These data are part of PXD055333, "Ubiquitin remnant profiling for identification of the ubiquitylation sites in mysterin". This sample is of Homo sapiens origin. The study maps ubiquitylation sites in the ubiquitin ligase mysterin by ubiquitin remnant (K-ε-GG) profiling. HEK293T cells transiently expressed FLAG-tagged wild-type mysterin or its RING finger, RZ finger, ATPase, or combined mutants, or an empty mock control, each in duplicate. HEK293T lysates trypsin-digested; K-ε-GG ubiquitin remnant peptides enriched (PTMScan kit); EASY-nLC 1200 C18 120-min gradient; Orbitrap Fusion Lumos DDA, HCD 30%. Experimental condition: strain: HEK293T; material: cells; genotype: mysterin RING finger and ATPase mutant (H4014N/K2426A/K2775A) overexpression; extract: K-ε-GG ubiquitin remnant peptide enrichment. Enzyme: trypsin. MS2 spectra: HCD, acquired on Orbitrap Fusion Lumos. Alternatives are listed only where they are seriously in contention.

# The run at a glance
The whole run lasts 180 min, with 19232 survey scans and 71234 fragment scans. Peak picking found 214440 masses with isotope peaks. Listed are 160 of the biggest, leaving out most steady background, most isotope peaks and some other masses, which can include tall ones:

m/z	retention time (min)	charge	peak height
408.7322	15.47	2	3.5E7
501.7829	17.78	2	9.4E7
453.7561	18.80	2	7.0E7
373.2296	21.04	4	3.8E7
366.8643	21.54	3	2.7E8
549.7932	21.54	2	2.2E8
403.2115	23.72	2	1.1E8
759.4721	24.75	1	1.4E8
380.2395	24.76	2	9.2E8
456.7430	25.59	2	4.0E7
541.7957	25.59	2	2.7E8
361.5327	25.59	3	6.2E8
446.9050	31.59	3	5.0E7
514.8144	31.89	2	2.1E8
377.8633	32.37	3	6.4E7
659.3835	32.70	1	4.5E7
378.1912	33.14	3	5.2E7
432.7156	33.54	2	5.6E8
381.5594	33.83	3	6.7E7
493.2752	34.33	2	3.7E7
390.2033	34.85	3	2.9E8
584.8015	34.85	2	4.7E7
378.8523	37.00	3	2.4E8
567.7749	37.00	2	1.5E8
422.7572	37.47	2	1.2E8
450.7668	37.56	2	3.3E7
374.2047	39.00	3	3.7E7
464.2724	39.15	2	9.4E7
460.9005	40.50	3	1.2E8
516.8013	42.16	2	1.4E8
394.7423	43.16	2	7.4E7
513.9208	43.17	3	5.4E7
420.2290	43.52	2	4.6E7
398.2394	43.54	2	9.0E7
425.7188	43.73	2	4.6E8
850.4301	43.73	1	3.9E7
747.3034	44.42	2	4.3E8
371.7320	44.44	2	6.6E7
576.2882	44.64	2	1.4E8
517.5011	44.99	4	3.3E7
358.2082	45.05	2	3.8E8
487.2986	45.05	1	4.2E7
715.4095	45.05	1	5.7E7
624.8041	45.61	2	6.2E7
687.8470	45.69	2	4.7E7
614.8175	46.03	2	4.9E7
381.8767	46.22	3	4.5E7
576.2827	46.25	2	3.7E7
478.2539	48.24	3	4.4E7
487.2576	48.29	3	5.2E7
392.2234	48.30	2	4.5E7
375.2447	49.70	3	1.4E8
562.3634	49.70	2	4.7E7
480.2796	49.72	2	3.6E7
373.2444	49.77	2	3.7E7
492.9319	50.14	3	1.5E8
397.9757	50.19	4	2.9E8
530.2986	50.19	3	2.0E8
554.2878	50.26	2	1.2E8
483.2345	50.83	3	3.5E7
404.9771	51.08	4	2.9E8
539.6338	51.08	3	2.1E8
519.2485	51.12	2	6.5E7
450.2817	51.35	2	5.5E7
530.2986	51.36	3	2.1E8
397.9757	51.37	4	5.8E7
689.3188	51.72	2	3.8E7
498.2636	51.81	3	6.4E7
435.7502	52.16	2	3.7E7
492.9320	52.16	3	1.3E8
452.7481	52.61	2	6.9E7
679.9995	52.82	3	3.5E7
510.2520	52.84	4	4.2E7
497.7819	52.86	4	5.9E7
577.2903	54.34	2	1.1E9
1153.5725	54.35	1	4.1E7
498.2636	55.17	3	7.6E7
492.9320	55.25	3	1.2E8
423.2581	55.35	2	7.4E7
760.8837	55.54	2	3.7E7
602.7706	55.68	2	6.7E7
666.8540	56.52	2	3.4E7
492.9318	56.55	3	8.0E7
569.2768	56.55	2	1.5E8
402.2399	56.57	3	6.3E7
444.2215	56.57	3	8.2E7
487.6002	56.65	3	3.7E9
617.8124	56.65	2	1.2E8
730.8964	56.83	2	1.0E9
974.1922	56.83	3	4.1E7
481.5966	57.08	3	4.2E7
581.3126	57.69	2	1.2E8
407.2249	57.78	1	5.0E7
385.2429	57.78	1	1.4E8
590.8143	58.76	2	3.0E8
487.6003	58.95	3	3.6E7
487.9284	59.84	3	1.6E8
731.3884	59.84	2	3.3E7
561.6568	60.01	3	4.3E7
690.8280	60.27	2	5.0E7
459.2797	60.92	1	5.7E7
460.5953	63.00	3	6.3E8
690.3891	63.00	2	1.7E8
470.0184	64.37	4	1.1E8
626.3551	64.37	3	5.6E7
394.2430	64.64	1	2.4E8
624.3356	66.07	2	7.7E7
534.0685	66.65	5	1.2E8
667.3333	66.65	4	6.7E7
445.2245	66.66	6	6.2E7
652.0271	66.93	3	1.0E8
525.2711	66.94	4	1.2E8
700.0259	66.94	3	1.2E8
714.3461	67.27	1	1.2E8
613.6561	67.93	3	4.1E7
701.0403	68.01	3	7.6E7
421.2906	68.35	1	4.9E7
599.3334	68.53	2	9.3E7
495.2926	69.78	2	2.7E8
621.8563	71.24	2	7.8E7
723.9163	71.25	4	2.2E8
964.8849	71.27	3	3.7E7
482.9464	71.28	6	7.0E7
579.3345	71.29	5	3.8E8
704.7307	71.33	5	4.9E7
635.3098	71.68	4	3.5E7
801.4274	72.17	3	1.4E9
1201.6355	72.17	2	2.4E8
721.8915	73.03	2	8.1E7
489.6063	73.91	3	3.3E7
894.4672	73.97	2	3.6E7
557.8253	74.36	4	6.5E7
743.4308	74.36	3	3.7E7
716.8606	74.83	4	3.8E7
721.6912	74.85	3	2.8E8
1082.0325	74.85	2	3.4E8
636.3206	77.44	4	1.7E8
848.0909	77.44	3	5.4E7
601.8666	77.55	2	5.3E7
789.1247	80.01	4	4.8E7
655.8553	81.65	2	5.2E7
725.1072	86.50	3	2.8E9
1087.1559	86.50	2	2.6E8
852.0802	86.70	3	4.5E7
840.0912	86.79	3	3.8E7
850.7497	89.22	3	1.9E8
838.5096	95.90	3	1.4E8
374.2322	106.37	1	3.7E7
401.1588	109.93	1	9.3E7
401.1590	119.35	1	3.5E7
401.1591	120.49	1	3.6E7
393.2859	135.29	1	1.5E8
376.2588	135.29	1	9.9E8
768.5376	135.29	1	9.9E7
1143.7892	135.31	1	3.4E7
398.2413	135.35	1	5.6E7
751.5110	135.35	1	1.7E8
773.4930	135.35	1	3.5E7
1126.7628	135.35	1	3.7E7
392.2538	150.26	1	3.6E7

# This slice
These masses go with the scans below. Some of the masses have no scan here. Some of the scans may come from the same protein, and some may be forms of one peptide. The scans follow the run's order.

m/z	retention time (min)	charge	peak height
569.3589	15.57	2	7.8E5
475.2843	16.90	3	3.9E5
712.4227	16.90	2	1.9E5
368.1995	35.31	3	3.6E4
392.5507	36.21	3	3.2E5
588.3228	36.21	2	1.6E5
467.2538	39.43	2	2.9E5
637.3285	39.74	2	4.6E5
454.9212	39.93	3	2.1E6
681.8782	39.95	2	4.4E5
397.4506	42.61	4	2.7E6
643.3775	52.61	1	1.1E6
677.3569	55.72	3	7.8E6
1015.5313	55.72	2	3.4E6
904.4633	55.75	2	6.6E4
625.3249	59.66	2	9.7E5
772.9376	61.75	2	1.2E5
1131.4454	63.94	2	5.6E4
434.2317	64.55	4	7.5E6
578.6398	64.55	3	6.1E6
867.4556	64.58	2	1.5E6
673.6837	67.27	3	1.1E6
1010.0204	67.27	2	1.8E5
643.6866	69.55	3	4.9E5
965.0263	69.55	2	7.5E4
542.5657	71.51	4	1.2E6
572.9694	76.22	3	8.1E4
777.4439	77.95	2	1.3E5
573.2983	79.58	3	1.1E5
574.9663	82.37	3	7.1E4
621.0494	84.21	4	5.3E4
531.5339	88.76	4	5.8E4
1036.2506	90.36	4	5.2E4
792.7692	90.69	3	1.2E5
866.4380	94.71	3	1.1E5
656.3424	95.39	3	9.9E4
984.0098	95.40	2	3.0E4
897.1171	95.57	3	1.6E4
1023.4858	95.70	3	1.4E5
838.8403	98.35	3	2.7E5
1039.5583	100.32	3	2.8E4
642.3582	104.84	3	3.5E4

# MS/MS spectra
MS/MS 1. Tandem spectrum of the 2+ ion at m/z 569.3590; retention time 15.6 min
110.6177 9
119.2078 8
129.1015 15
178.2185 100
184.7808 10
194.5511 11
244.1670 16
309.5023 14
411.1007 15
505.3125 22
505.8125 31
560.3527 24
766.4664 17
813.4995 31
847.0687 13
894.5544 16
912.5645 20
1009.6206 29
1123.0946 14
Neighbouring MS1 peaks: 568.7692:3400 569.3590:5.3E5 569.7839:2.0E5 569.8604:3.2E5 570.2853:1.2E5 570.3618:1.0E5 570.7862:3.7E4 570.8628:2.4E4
Assignment: KPVGAAK[GG]KPK
Confidence in the match: 75%
Other possibilities: KPVGAAKK[GG]PK (20%)
The doubt is over which residue is modified.
Source protein: Histone H1.2 (H1-2, P16403)
Identified fragments for the first candidate: y7 at 813.4995; y9 at 1009.6206; prec-H2O^2 at 560.3527; y9^2 at 505.3125; y8 at 912.5645; b7 at 766.4664; y2 at 244.1670; b8 at 894.5544; y1-H2O at 129.1015

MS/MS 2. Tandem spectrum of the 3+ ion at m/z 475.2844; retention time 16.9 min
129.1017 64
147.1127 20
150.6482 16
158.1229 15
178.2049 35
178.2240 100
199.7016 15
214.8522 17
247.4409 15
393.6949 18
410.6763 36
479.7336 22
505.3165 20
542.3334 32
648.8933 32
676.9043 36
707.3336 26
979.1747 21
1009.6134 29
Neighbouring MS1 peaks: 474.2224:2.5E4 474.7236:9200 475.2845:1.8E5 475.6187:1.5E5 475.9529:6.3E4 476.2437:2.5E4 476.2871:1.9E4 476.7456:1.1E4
Assignment: AGGTKPK[GG]KPVGAAK
Confidence in the match: 45%
Other possibilities: AGGTKPKK[GG]PVGAAK (45%)
The doubt is over which residue is modified.
Source protein: Histone H1.2 (H1-2, P16403)
Identified fragments for the first candidate: y1-H2O at 129.1017; y13^2 at 676.9043; y6 at 542.3334; y9 at 1009.6134; y1 at 147.1127; y9^2 at 505.3165

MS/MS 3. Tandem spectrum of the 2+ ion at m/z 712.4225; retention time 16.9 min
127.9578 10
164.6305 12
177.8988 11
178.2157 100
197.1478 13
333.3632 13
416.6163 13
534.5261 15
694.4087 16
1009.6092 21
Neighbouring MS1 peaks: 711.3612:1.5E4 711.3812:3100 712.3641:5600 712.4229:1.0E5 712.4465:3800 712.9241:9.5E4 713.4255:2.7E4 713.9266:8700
Assignment: AGGTKPK[GG]KPVGAAK
Confidence in the match: 25%
Other possibilities: AGGTKPKK[GG]PVGAAK (20%); AGGTKPKKPVGAAK[GG] (10%)
The doubt is over which residue is modified.
Source protein: Histone H1.2 (H1-2, P16403), if the peptide is right
Identified fragments for the first candidate: y9 at 1009.6092

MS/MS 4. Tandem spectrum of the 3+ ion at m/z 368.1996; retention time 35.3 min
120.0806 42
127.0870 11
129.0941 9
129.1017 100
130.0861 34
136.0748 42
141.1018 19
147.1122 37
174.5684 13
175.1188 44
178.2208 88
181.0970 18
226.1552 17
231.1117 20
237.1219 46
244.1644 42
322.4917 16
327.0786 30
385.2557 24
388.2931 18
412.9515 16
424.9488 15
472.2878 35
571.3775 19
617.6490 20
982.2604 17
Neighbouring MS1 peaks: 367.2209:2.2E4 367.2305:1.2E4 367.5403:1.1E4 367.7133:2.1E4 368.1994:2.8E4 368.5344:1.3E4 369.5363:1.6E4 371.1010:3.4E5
Assignment: no confident match

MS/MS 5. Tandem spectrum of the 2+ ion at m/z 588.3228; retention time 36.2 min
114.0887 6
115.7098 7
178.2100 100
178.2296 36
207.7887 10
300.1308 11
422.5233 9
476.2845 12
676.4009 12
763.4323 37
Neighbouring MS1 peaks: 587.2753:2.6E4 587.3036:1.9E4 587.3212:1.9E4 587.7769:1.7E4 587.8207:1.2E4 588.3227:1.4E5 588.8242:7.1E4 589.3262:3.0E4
Assignment: ANNLSSLSK[GG]K
Confidence in the match: 85%
Source protein: Vesicle-trafficking protein SEC22b (SEC22B, O75396)
Identified fragments: y6 at 763.4323; y5 at 676.4009; y3 at 476.2845; b3 at 300.1308

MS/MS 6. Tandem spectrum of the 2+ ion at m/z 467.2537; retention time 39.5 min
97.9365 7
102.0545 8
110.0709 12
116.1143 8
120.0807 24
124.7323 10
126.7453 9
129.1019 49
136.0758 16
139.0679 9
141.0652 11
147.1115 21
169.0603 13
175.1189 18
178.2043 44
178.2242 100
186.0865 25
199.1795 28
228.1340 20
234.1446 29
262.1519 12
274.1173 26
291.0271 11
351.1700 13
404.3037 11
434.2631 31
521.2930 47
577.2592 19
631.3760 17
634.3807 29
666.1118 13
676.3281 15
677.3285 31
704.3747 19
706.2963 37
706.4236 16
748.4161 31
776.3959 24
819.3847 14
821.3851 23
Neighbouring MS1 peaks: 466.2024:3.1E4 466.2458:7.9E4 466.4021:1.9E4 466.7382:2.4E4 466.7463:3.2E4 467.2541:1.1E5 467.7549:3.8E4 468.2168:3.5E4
Relative to scan 5, the neutral mass is about 242.14 Da lighter. Moved by the same mass: scan 5's y3 to 234.1446 (y2 here), y5 to 434.2631 (y4 here), y6 to 521.2930 (y5 here).
Assignment: ANNLSSLSK
Confidence in the match: 99%
Source protein: Vesicle-trafficking protein SEC22b (SEC22B, O75396)
Identified fragments: y1-H2O at 129.1019; y5 at 521.2930; y4 at 434.2631; y7 at 748.4161; y2 at 234.1446; y6 at 634.3807; b2 at 186.0865; y1 at 147.1115; b2-NH3 at 169.0603

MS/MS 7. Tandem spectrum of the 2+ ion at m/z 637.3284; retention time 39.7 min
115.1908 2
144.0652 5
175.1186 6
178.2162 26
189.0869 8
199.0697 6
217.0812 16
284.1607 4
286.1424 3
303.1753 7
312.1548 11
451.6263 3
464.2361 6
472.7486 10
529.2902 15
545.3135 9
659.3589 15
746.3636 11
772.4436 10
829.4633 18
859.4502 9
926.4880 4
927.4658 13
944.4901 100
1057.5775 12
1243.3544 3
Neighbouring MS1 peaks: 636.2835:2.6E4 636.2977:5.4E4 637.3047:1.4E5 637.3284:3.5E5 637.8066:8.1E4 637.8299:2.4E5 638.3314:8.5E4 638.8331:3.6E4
Assignment: ESLDAVNVRDR
Confidence in the match: 70%
Identified fragments: y8 at 944.4901; y7 at 829.4633; b2 at 217.0812; y9^2 at 529.2902; y5 at 659.3589; y8-NH3 at 927.4658; y9 at 1057.5775; b3-H2O at 312.1548; y8^2 at 472.7486; y4 at 545.3135; a2 at 189.0869; y1 at 175.1186; y8-NH3^2 at 464.2361; b2-H2O at 199.0697; y8-H2O at 926.4880

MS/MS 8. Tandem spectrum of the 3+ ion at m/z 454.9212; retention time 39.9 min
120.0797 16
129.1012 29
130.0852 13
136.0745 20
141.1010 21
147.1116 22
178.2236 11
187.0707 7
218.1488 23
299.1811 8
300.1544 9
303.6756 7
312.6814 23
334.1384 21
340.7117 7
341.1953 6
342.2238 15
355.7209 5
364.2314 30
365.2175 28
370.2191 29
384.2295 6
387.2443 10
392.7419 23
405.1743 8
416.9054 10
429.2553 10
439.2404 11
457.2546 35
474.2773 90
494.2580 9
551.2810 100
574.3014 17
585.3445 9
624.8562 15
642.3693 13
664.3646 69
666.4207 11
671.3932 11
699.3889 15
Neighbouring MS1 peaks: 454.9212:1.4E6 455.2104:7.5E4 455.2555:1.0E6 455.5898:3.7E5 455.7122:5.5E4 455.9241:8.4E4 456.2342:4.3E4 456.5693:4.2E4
Assignment: RAAASK[GG]LGEFAK
Confidence in the match: 99%
Source protein: Serine/threonine-protein phosphatase 2A 65 kDa regulatory subunit A alpha isoform (PPP2R1A, P30153) (or a close relative)
Identified fragments: y5 at 551.2810; y6 at 664.3646; b5 at 457.2546; b4 at 370.2191; y1-H2O at 129.1012; y3 at 365.2175; y2 at 218.1488; y1 at 147.1116; internal GEF at 334.1384; F immonium at 120.0797; b6 at 699.3889; a4 at 342.2238; y1-NH3 at 130.0852; b5-H2O at 439.2404; a6 at 671.3932; a5 at 429.2553; y4 at 494.2580; internal LGE at 300.1544; internal GEFA at 405.1743; b3 at 299.1811; internal GE at 187.0707; b6-H2O^2 at 341.1953

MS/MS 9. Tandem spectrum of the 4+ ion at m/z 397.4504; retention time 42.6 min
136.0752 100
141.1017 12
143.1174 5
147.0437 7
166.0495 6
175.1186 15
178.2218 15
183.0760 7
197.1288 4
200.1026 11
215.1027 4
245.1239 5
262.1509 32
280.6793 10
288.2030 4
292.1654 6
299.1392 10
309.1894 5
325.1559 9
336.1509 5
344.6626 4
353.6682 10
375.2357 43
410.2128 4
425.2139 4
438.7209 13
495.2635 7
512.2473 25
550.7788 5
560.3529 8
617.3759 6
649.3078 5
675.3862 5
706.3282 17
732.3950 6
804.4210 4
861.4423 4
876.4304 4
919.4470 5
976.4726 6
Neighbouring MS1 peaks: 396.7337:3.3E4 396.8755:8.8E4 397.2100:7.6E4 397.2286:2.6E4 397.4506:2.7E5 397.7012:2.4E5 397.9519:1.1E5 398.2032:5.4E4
Assignment: EKMEHLIGAC[Carbamidomethyl]RDK
Confidence in the match: 70%
Source protein: Ankyrin repeat domain-containing protein 35 (ANKRD35, Q8N283), if the peptide is right
Identified fragments: y6 at 706.3282; y6^2 at 353.6682; y5^2 at 325.1559; y5 at 649.3078; y7^2 at 410.2128; y6-H2O^2 at 344.6626

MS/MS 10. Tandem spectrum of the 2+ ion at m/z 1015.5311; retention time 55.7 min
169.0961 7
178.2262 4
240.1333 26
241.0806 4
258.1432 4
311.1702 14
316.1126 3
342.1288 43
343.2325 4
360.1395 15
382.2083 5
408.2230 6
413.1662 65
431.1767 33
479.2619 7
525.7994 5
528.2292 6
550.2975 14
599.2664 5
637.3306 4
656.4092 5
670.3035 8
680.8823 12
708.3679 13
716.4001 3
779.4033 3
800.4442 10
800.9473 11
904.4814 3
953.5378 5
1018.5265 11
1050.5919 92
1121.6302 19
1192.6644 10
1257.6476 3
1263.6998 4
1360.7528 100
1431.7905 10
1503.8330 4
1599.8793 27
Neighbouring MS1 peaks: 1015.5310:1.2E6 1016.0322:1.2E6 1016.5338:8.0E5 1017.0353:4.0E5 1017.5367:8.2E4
Assignment: [Acetyl]-SETAPAAPAAAPPAEK[GG]APVK
Confidence in the match: 95%
Source protein: Histone H1.2 (H1-2, P16403)
Identified fragments: y13 at 1360.7528; y9 at 1050.5919; b4-H2O at 413.1662; b3-H2O at 342.1288; b4 at 431.1767; y16 at 1599.8793; internal APA at 240.1333; y10 at 1121.6302; b3 at 360.1395; internal APAA at 311.1702; internal PPAEK[GG]A at 708.3679; y13^2 at 680.8823; y16^2+i at 800.9473; y16^2 at 800.4442; y11 at 1192.6644; y14 at 1431.7905; b7 at 670.3035; internal AP at 169.0961; internal PAAPAA at 479.2619; b5 at 528.2292; internal PAAPA at 408.2230; y8 at 953.5378; b6 at 599.2664; y5 at 656.4092; y3 at 343.2325; internal PPAEK[GG] at 637.3306; y12 at 1263.6998; b2-H2O at 241.0806; y14^2 at 716.4001

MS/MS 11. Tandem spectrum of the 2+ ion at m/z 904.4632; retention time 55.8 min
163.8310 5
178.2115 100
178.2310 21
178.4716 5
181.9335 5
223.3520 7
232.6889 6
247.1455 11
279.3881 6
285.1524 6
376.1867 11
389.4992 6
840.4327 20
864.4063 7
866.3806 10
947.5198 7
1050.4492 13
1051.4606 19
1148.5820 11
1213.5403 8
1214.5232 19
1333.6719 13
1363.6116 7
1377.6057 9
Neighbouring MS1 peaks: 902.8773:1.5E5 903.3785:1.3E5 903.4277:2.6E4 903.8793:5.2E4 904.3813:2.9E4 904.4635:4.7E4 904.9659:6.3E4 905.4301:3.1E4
Assignment: VFEVNASNLEK[GG]QTSK
Confidence in the match: 80%
Other possibilities: VFEVNASNLEKQTSK[GG] (10%)
The doubt is over which residue is modified.
Source protein: Leucine--tRNA ligase, cytoplasmic (LARS1, Q9P2J5)
Identified fragments for the first candidate: y11 at 1333.6719; y9 at 1148.5820; b2 at 247.1455; b3 at 376.1867; y7 at 947.5198

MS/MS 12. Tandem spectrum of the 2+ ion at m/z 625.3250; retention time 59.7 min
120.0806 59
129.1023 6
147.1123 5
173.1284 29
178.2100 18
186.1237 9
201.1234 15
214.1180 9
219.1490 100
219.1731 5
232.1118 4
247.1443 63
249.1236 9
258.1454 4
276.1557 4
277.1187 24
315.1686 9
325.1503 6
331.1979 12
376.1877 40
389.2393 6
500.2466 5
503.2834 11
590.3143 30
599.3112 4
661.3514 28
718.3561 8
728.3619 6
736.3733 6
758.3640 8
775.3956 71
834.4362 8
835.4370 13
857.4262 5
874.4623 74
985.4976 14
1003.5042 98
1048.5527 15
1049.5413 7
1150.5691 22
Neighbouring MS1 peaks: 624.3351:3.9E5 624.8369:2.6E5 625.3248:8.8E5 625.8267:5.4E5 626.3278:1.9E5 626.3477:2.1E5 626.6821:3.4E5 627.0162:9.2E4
Assignment: VFEVNASNLEK
Confidence in the match: 99%
Source protein: Leucine--tRNA ligase, cytoplasmic (LARS1, Q9P2J5)
Identified fragments: a2 at 219.1490; y9 at 1003.5042; y8 at 874.4623; y7 at 775.3956; b2 at 247.1443; F immonium at 120.0806; b3 at 376.1877; y5 at 590.3143; y6 at 661.3514; internal FE at 277.1187; y10 at 1150.5691; y9-H2O at 985.4976; y4 at 503.2834; internal FE-CO at 249.1236; internal SNL at 315.1686; internal VN at 214.1180; internal VN-CO at 186.1237; y7-NH3 at 758.3640; y1-H2O at 129.1023; y3 at 389.2393; y1 at 147.1123; y2-H2O at 258.1454; y2 at 276.1557

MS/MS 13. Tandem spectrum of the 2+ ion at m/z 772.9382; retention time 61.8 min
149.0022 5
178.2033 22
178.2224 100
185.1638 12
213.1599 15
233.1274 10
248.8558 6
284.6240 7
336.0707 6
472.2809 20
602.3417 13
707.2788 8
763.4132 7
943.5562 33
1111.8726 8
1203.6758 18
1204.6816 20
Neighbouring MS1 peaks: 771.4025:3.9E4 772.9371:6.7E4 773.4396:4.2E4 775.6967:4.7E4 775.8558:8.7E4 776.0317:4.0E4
Assignment: VLEPYPSK[GG]LSGLK
Confidence in the match: 60%
Other possibilities: VLEPYPSKLSGLK[GG] (30%)
The doubt is over which residue is modified.
Source protein: Leucine--tRNA ligase, cytoplasmic (LARS1, Q9P2J5)
Identified fragments for the first candidate: y8 at 943.5562; y10+i at 1204.6816; y8^2 at 472.2809; y10 at 1203.6758; b2 at 213.1599; y10^2 at 602.3417; a2 at 185.1638

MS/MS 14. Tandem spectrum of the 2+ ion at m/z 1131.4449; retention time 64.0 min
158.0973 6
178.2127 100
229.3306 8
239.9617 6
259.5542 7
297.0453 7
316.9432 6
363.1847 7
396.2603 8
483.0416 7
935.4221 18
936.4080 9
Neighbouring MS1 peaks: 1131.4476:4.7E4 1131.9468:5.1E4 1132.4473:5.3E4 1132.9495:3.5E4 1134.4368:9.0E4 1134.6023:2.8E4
Assignment: FMC[Carbamidomethyl]NLDC[Carbamidomethyl]QEEPDSC[Carbamidomethyl]ISEK
Confidence in the match: 60%
Source protein: Alpha-galactosidase A (GLA, P06280), if the peptide is right
Identified fragments: y8 at 935.4221; y3 at 363.1847

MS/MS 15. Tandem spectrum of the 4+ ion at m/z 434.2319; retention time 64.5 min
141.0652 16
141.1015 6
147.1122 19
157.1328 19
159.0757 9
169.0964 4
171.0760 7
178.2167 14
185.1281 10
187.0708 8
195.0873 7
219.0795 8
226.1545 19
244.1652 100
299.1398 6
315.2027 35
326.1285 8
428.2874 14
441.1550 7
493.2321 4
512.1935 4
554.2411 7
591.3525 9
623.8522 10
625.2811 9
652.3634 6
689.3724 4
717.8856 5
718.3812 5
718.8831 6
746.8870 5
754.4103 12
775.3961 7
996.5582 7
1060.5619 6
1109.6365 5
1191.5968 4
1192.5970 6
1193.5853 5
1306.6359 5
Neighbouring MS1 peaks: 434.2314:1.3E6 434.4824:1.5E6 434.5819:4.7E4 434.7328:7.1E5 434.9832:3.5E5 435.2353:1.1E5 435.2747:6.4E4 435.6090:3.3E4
Assignment: IADMGHLK[GG]YYLAPK
Confidence in the match: 99%
Source protein: Proliferating cell nuclear antigen (PCNA, P12004)
Identified fragments: y2 at 244.1652; y3 at 315.2027; y2-H2O at 226.1545; a2 at 157.1328; y1 at 147.1122; y4 at 428.2874; y6 at 754.4103; y9^2 at 623.8522; b2 at 185.1281; y5 at 591.3525; internal AD-CO at 159.0757; b6 at 625.2811; internal MGH at 326.1285; internal AD at 187.0708; y12^2 at 775.3961; y7 at 996.5582; internal GH at 195.0873; internal DMGH at 441.1550; internal AP-CO at 141.1015; y11^2+2i at 718.8831; y10^2 at 652.3634; y11^2+i at 718.3812; y8 at 1109.6365; b10 at 1306.6359; y11^2 at 717.8856; internal AP at 169.0964

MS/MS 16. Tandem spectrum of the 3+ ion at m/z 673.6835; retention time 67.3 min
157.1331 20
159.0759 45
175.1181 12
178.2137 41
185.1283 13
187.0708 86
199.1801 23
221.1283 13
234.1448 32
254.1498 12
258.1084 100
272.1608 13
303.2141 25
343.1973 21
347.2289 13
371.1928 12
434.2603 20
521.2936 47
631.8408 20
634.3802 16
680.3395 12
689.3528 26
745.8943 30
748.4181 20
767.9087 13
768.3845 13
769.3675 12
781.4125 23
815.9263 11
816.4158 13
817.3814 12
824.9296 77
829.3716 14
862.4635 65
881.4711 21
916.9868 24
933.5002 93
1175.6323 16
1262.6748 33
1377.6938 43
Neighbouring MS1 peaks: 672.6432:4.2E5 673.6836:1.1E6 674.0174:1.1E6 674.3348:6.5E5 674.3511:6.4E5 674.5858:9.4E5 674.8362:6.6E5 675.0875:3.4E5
Against scan 6, the neutral mass is about 1085.54 Da heavier. The peaks in common include scan 6's y2, y4, y5, y6 and y7.
Assignment: GEALSALDSK[GG]ANNLSSLSK
Confidence in the match: 99%
Source protein: Vesicle-trafficking protein SEC22b (SEC22B, O75396)
Identified fragments: b3 at 258.1084; y9 at 933.5002; b2 at 187.0708; y15^2 at 824.9296; y8 at 862.4635; y5 at 521.2936; a2 at 159.0759; y12 at 1377.6938; y11 at 1262.6748; y2 at 234.1448; y13^2 at 745.8943; y12^2 at 689.3528; y17^2 at 916.9868; y14^2 at 781.4125; a4 at 343.1973; y16^2 at 881.4711; y11^2 at 631.8408; internal AL-CO at 157.1331; y4 at 434.2603; y7 at 748.4181; y6 at 634.3802; y10 at 1175.6323; y15-NH3^2 at 816.4158; y3 at 347.2289; internal ALS at 272.1608; internal AL at 185.1283; b4 at 371.1928; internal ALS-H2O at 254.1498; y15-H2O^2 at 815.9263

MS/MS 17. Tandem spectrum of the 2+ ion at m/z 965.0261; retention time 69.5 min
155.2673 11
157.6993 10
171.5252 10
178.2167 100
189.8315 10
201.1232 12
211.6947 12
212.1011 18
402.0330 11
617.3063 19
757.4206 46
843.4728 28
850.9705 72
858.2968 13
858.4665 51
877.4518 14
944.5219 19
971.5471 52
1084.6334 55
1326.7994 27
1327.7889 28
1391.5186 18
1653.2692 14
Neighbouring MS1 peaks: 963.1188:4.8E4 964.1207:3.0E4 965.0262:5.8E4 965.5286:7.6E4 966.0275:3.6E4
Assignment: EVPNYK[GG]LITPAVVSER
Confidence in the match: 90%
Source protein: Small ribosomal subunit protein eS25 (RPS25, P62851)
Identified fragments: y14^2 at 850.9705; y10 at 1084.6334; y9 at 971.5471; y8 at 858.4665; y7 at 757.4206; internal PNYK[GG]LI at 843.4728; internal PNYK[GG] at 617.3063; internal PN at 212.1011; a2 at 201.1232

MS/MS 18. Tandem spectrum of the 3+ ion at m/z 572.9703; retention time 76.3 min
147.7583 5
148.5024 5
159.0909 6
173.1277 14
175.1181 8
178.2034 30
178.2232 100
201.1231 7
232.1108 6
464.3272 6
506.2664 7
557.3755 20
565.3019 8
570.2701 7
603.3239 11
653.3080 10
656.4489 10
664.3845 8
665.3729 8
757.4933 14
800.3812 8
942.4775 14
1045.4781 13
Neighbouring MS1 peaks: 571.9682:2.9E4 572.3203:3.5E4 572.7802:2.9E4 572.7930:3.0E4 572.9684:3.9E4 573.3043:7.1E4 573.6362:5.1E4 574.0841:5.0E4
Assignment: unidentified

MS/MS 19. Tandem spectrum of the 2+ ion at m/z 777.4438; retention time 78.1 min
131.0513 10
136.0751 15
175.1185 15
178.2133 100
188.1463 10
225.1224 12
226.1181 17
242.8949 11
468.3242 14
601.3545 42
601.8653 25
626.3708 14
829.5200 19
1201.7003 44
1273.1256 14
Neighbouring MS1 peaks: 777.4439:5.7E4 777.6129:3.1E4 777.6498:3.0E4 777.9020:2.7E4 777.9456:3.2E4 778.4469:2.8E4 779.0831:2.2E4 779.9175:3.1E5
Assignment: [Gln->pyro-Glu]-QLQPQFTLK[GG]VVR
Confidence in the match: 90%
Source protein: Vang-like protein 2 (VANGL2, Q9ULK5)
Identified fragments: y9 at 1201.7003; y9^2 at 601.3545; y6 at 829.5200; y1 at 175.1185; b2 at 225.1224

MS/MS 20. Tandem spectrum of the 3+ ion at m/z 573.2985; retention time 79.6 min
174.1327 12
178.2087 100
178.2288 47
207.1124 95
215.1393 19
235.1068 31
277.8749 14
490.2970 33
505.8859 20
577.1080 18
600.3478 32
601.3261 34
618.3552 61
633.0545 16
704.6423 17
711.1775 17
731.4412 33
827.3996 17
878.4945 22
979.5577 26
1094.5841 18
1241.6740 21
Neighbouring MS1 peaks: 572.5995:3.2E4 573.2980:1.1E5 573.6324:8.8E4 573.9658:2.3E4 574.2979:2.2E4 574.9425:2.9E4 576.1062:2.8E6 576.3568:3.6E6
Assignment: SFIEFDTFIQK[GG]TK
Confidence in the match: 98%
Source protein: Vesicle-trafficking protein SEC22b (SEC22B, O75396)
Identified fragments: a2 at 207.1124; y4 at 618.3552; y4-NH3 at 601.3261; y5 at 731.4412; y3 at 490.2970; y4-H2O at 600.3478; b2 at 235.1068; y7 at 979.5577; y8 at 1094.5841

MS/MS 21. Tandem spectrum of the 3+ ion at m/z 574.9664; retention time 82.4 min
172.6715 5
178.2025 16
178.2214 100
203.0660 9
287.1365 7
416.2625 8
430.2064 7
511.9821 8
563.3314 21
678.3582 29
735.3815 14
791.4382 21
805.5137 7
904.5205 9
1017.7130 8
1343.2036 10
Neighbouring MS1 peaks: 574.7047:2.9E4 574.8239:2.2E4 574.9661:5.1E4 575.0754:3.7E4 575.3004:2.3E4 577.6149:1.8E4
Assignment: SDC[Carbamidomethyl]TLK[GG]ILDFGLAR
Confidence in the match: 90%
Source protein: Mitogen-activated protein kinase 8 (MAPK8, P45983) (or a close relative)
Identified fragments: y6 at 678.3582; y5 at 563.3314; y7 at 791.4382; y8 at 904.5205; b2 at 203.0660; y4 at 416.2625

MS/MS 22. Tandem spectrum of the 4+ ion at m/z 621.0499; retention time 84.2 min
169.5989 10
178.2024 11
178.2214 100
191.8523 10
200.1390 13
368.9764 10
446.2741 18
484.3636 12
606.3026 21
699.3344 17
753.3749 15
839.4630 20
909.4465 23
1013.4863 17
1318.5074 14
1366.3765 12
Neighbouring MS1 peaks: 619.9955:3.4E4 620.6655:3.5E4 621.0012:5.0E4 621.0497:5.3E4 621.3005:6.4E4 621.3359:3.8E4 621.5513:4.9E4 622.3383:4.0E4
Assignment: LC[Carbamidomethyl]SSPVSMVHLADMLSFC[Carbamidomethyl]GK[GG]K
Confidence in the match: 50%
Other possibilities: LC[Carbamidomethyl]SSPVSMVHLADMLSFC[Carbamidomethyl]GKK[GG] (10%)
The doubt is over which residue is modified.
Source protein: Protein misato homolog 1 (MSTO1, Q9BUK6), if the peptide is right
Identified fragments for the first candidate: y4 at 606.3026; y3 at 446.2741; b13^2 at 699.3344; y5 at 753.3749

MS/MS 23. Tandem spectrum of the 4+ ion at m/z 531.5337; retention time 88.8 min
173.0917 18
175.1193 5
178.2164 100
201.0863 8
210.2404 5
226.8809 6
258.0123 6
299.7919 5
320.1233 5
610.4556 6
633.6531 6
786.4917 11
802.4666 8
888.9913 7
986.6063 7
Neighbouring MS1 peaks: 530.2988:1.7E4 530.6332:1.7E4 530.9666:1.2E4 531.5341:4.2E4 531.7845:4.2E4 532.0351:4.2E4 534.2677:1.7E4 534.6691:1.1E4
Assignment: AEFGDFDIK[GG]TVLQEIKR
Confidence in the match: 85%
Source protein: PHD finger protein 6 (PHF6, Q8IWS0)
Identified fragments: a2 at 173.0917; y6 at 786.4917; y12^2 at 802.4666; b2 at 201.0863; y8 at 986.6063; internal FGD at 320.1233; y1 at 175.1193

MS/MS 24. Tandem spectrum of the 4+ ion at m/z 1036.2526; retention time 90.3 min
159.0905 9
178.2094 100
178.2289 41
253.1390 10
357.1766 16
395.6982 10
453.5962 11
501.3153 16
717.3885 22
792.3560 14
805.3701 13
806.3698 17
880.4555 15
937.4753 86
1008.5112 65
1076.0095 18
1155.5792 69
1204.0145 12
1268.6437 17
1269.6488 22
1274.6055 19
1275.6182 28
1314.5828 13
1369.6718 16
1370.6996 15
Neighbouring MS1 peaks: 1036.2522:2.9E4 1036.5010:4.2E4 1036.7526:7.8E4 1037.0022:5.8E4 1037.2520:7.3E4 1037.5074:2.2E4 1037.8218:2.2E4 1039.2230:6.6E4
Assignment: QEVISTSSK[GG]AEPPQC[Carbamidomethyl]TSLAWSADGQTLFAGYTDNLVR
Confidence in the match: 90%
Source protein: Small ribosomal subunit protein RACK1 (RACK1, P63244)
Identified fragments: y8 at 937.4753; y10 at 1155.5792; y9 at 1008.5112; y6 at 717.3885; y4 at 501.3153; b3 at 357.1766; y7 at 880.4555; b24-NH3^2 at 1314.5828; W immonium at 159.0905

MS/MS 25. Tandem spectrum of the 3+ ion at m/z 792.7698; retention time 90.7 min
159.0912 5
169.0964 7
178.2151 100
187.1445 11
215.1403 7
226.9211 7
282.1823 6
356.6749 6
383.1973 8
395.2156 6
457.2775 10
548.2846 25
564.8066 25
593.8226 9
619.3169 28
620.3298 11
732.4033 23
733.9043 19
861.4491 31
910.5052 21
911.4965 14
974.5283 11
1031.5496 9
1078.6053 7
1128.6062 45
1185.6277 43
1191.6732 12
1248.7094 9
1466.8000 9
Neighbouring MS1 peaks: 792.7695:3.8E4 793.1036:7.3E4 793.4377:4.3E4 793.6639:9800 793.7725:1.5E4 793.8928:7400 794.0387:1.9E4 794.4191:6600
Assignment: TLK[GG]APDGLPALGPGLELAPFER
Confidence in the match: 99%
Source protein: Glycoprotein endo-alpha-1,2-mannosidase-like protein (MANEAL, Q5VSG8)
Identified fragments: y10 at 1128.6062; y11 at 1185.6277; y7 at 861.4491; y5 at 619.3169; y4 at 548.2846; y10^2 at 564.8066; y6 at 732.4033; b8 at 910.5052; y14^2 at 733.9043; b11 at 1191.6732; y8 at 974.5283; a2 at 187.1445; b3 at 457.2775; y14 at 1466.8000; y9 at 1031.5496; b12 at 1248.7094; b2 at 215.1403; internal AP at 169.0964; internal LPA at 282.1823

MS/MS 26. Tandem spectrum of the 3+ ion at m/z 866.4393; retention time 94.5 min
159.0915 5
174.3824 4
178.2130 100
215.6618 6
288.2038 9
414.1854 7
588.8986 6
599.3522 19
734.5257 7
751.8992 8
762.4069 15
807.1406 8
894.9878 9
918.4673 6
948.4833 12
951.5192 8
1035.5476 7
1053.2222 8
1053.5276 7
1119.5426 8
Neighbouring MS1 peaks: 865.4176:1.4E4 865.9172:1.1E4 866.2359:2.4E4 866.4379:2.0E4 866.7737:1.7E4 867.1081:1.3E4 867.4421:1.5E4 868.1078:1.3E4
Assignment: EKLDQLK[GG]QEFEFWYPVDLR
Confidence in the match: 35%
Other possibilities: EK[GG]LDQLKQEFEFWYPVDLR (20%)
The doubt is over which residue is modified.
Source protein: Leucine--tRNA ligase, cytoplasmic (LARS1, Q9P2J5), if the peptide is right
Identified fragments for the first candidate: y5 at 599.3522; y6 at 762.4069; y7 at 948.4833; y2 at 288.2038; b7-H2O at 951.5192; b13^2 at 918.4673; W immonium at 159.0915

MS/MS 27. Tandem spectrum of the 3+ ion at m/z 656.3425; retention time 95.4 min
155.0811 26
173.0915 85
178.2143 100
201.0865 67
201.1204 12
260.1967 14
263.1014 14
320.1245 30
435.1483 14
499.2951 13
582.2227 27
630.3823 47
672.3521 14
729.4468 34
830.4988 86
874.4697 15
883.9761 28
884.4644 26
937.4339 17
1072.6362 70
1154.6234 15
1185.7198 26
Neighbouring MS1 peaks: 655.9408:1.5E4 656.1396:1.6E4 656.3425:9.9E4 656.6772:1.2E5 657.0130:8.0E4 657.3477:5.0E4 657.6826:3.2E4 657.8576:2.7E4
Against scan 23, the neutral mass is about 156.10 Da lighter. Recurring here: that scan's b2. Shifted by that mass: scan 23's y6 to 630.3823 (y5 here), y8 to 830.4988 (y7 here).
Assignment: AEFGDFDIK[GG]TVLQEIK
Confidence in the match: 90%
Source protein: PHD finger protein 6 (PHF6, Q8IWS0)
Identified fragments: y7 at 830.4988; a2 at 173.0915; y8 at 1072.6362; b2 at 201.0865; y5 at 630.3823; y6 at 729.4468; internal FGD at 320.1245; y14^2 at 883.9761; y9 at 1185.7198; internal DF at 263.1014; internal GDFD at 435.1483; y2 at 260.1967

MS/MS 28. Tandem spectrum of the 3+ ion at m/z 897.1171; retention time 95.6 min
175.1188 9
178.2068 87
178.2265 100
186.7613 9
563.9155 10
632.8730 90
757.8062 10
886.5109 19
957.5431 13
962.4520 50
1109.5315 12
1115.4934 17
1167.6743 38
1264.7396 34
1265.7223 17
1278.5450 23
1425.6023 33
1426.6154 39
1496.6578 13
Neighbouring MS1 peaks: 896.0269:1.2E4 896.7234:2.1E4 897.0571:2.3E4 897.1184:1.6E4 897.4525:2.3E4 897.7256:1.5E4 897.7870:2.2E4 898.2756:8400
Assignment: FSEAEHWLDYFPPLAIQDLK[GG]R
Confidence in the match: 90%
Source protein: Leucine--tRNA ligase, cytoplasmic (LARS1, Q9P2J5)
Identified fragments: y10^2 at 632.8730; b11+i at 1426.6154; y9 at 1167.6743; y10 at 1264.7396; b11 at 1425.6023; b10 at 1278.5450; y6 at 886.5109; y7 at 957.5431; y1 at 175.1188

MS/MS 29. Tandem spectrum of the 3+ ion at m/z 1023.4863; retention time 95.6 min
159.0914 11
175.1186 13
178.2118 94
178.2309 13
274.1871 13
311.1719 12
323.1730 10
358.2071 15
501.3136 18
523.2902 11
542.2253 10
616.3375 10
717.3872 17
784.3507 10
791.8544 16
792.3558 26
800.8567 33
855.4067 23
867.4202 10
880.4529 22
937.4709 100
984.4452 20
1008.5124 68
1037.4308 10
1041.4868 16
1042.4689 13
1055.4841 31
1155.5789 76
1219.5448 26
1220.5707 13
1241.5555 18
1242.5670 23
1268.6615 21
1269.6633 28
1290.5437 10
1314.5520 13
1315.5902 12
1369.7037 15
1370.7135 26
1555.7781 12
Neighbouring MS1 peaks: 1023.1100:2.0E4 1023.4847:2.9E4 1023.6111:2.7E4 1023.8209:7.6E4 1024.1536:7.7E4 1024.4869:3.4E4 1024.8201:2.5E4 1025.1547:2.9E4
Against scan 24, this peptide measures about 1073.54 Da lighter. The peaks in common include scan 24's y4, y6, y7, y8, y9 and y10.
Assignment: AEPPQC[Carbamidomethyl]TSLAWSADGQTLFAGYTDNLVR
Confidence in the match: 99%
Source protein: Small ribosomal subunit protein RACK1 (RACK1, P63244)
Identified fragments: y8 at 937.4709; y10 at 1155.5789; y9 at 1008.5124; b10 at 1055.4841; y11+i at 1269.6633; b11+i at 1242.5670; y7 at 880.4529; y11 at 1268.6615; b9 at 984.4452; y4 at 501.3136; b11 at 1241.5555; y6 at 717.3872; y12 at 1369.7037; y1 at 175.1186; y2 at 274.1871; W immonium at 159.0914; internal PPQ at 323.1730; y5 at 616.3375

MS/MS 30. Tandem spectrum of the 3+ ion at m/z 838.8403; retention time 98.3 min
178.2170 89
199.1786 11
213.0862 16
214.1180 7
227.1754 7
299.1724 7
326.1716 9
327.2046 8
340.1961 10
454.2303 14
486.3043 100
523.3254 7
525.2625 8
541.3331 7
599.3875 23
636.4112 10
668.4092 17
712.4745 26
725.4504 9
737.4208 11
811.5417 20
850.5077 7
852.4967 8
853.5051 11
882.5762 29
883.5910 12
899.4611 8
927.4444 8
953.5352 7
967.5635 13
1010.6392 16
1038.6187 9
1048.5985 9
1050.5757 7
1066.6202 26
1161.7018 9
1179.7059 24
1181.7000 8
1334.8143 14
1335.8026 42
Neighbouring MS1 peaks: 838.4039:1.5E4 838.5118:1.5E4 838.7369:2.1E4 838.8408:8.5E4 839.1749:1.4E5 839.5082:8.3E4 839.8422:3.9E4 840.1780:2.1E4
Assignment: no peptide assigned

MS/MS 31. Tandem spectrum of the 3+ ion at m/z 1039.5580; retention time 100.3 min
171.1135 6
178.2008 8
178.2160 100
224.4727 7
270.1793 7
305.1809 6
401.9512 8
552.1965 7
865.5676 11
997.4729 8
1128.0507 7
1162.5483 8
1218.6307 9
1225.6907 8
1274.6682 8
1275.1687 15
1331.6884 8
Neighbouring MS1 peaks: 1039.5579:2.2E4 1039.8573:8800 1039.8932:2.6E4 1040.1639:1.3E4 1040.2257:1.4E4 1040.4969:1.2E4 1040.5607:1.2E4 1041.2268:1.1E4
Assignment: VAVWILEK[GG]YYHDFPVYNPALLNLPK
Confidence in the match: 40%
Other possibilities: VAVWILEKYYHDFPVYNPALLNLPK[GG] (20%)
The doubt is over which residue is modified.
Source protein: Vang-like protein 2 (VANGL2, Q9ULK5), if the peptide is right
Identified fragments for the first candidate: y20^2+i at 1275.1687; y8 at 865.5676; y20^2 at 1274.6682; b3 at 270.1793; b2 at 171.1135

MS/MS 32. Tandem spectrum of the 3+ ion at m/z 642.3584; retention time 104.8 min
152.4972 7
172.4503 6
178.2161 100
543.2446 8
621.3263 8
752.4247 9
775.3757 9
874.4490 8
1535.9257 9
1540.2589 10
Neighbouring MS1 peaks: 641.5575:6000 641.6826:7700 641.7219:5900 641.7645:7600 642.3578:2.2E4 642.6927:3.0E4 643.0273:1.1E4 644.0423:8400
Assignment: QLSQSLLPAIVELAEDAK
Confidence in the match: 60%
Source protein: Serine/threonine-protein phosphatase 2A 65 kDa regulatory subunit A alpha isoform (PPP2R1A, P30153) (or a close relative), if the peptide is right
Identified fragments: y7 at 775.3757; b7-H2O at 752.4247; y8 at 874.4490

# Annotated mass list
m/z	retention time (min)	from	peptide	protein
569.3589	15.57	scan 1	KPVGAAK[GG]KPK (site uncertain)	H1-2
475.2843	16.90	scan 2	AGGTKPK[GG]KPVGAAK (site uncertain)	H1-2
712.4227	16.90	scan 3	AGGTKPK[GG]KPVGAAK (only a guess)	H1-2, if the peptide is right
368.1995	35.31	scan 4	no label	-
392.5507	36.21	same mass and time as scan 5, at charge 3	ANNLSSLSK[GG]K	SEC22B
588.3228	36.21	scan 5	ANNLSSLSK[GG]K	SEC22B
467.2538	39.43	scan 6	ANNLSSLSK	SEC22B
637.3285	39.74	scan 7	ESLDAVNVRDR (uncertain)	-
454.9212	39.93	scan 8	RAAASK[GG]LGEFAK	PPP2R1A (or a close relative)
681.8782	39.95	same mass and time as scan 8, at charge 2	RAAASK[GG]LGEFAK	PPP2R1A (or a close relative)
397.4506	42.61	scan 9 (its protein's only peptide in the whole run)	EKMEHLIGAC[Carbamidomethyl]RDK (uncertain)	ANKRD35, if the peptide is right (rests on one peptide)
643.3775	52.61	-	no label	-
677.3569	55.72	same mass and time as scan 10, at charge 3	[Acetyl]-SETAPAAPAAAPPAEK[GG]APVK	H1-2
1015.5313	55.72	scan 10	[Acetyl]-SETAPAAPAAAPPAEK[GG]APVK	H1-2
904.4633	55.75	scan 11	VFEVNASNLEK[GG]QTSK (site uncertain)	LARS1
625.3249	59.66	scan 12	VFEVNASNLEK	LARS1
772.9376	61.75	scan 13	VLEPYPSK[GG]LSGLK (site uncertain)	LARS1
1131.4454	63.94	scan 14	FMC[Carbamidomethyl]NLDC[Carbamidomethyl]QEEPDSC[Carbamidomethyl]ISEK (uncertain)	GLA, if the peptide is right
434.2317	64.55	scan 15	IADMGHLK[GG]YYLAPK	PCNA
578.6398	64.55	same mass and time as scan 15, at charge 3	IADMGHLK[GG]YYLAPK	PCNA
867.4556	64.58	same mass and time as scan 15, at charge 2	IADMGHLK[GG]YYLAPK	PCNA
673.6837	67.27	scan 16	GEALSALDSK[GG]ANNLSSLSK	SEC22B
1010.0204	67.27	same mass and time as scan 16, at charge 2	GEALSALDSK[GG]ANNLSSLSK	SEC22B
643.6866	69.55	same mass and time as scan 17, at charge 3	EVPNYK[GG]LITPAVVSER	RPS25
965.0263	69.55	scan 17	EVPNYK[GG]LITPAVVSER	RPS25
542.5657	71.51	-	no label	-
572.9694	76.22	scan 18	no label	-
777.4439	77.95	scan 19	[Gln->pyro-Glu]-QLQPQFTLK[GG]VVR	VANGL2
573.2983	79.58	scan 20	SFIEFDTFIQK[GG]TK	SEC22B
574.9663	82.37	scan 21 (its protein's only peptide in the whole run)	SDC[Carbamidomethyl]TLK[GG]ILDFGLAR	MAPK8 (or a close relative) (rests on one peptide)
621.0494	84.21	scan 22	LC[Carbamidomethyl]SSPVSMVHLADMLSFC[Carbamidomethyl]GK[GG]K (uncertain)	MSTO1, if the peptide is right
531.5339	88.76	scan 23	AEFGDFDIK[GG]TVLQEIKR	PHF6
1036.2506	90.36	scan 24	QEVISTSSK[GG]AEPPQC[Carbamidomethyl]TSLAWSADGQTLFAGYTDNLVR	RACK1
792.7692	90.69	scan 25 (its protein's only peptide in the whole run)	TLK[GG]APDGLPALGPGLELAPFER	MANEAL (rests on one peptide)
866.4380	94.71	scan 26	EKLDQLK[GG]QEFEFWYPVDLR (only a guess)	LARS1, if the peptide is right
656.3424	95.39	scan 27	AEFGDFDIK[GG]TVLQEIK	PHF6
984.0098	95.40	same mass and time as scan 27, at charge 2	AEFGDFDIK[GG]TVLQEIK	PHF6
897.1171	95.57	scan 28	FSEAEHWLDYFPPLAIQDLK[GG]R	LARS1
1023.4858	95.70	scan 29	AEPPQC[Carbamidomethyl]TSLAWSADGQTLFAGYTDNLVR	RACK1
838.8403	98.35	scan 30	no label	-
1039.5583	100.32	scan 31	VAVWILEK[GG]YYHDFPVYNPALLNLPK (only a guess)	VANGL2, if the peptide is right
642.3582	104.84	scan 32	QLSQSLLPAIVELAEDAK (uncertain)	PPP2R1A (or a close relative), if the peptide is right

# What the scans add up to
- Scans 1, 2 and 10: 3 peptides of Histone H1.2 (H1-2, P16403). These scans cover residues 2-21 and 123-139 of its 213 residues. Scan 3 may belong here too.
- Scans 5, 6, 16 and 20: 4 peptides of Vesicle-trafficking protein SEC22b (SEC22B, O75396). These scans cover residues 111-123 and 160-179 of its 215 residues.
- Scans 11, 12, 13 and 28: 4 peptides of Leucine--tRNA ligase, cytoplasmic (LARS1, Q9P2J5). These scans cover residues 29-43, 174-194 and 271-283 of its 1176 residues. Scan 26 may belong here too.
- Scans 23 and 27: 2 peptides of PHD finger protein 6 (PHF6, Q8IWS0). These scans cover residues 258-274 of its 365 residues.
- Scans 24 and 29: 2 peptides of Small ribosomal subunit protein RACK1 (RACK1, P63244). These scans cover residues 272-308 of its 317 residues.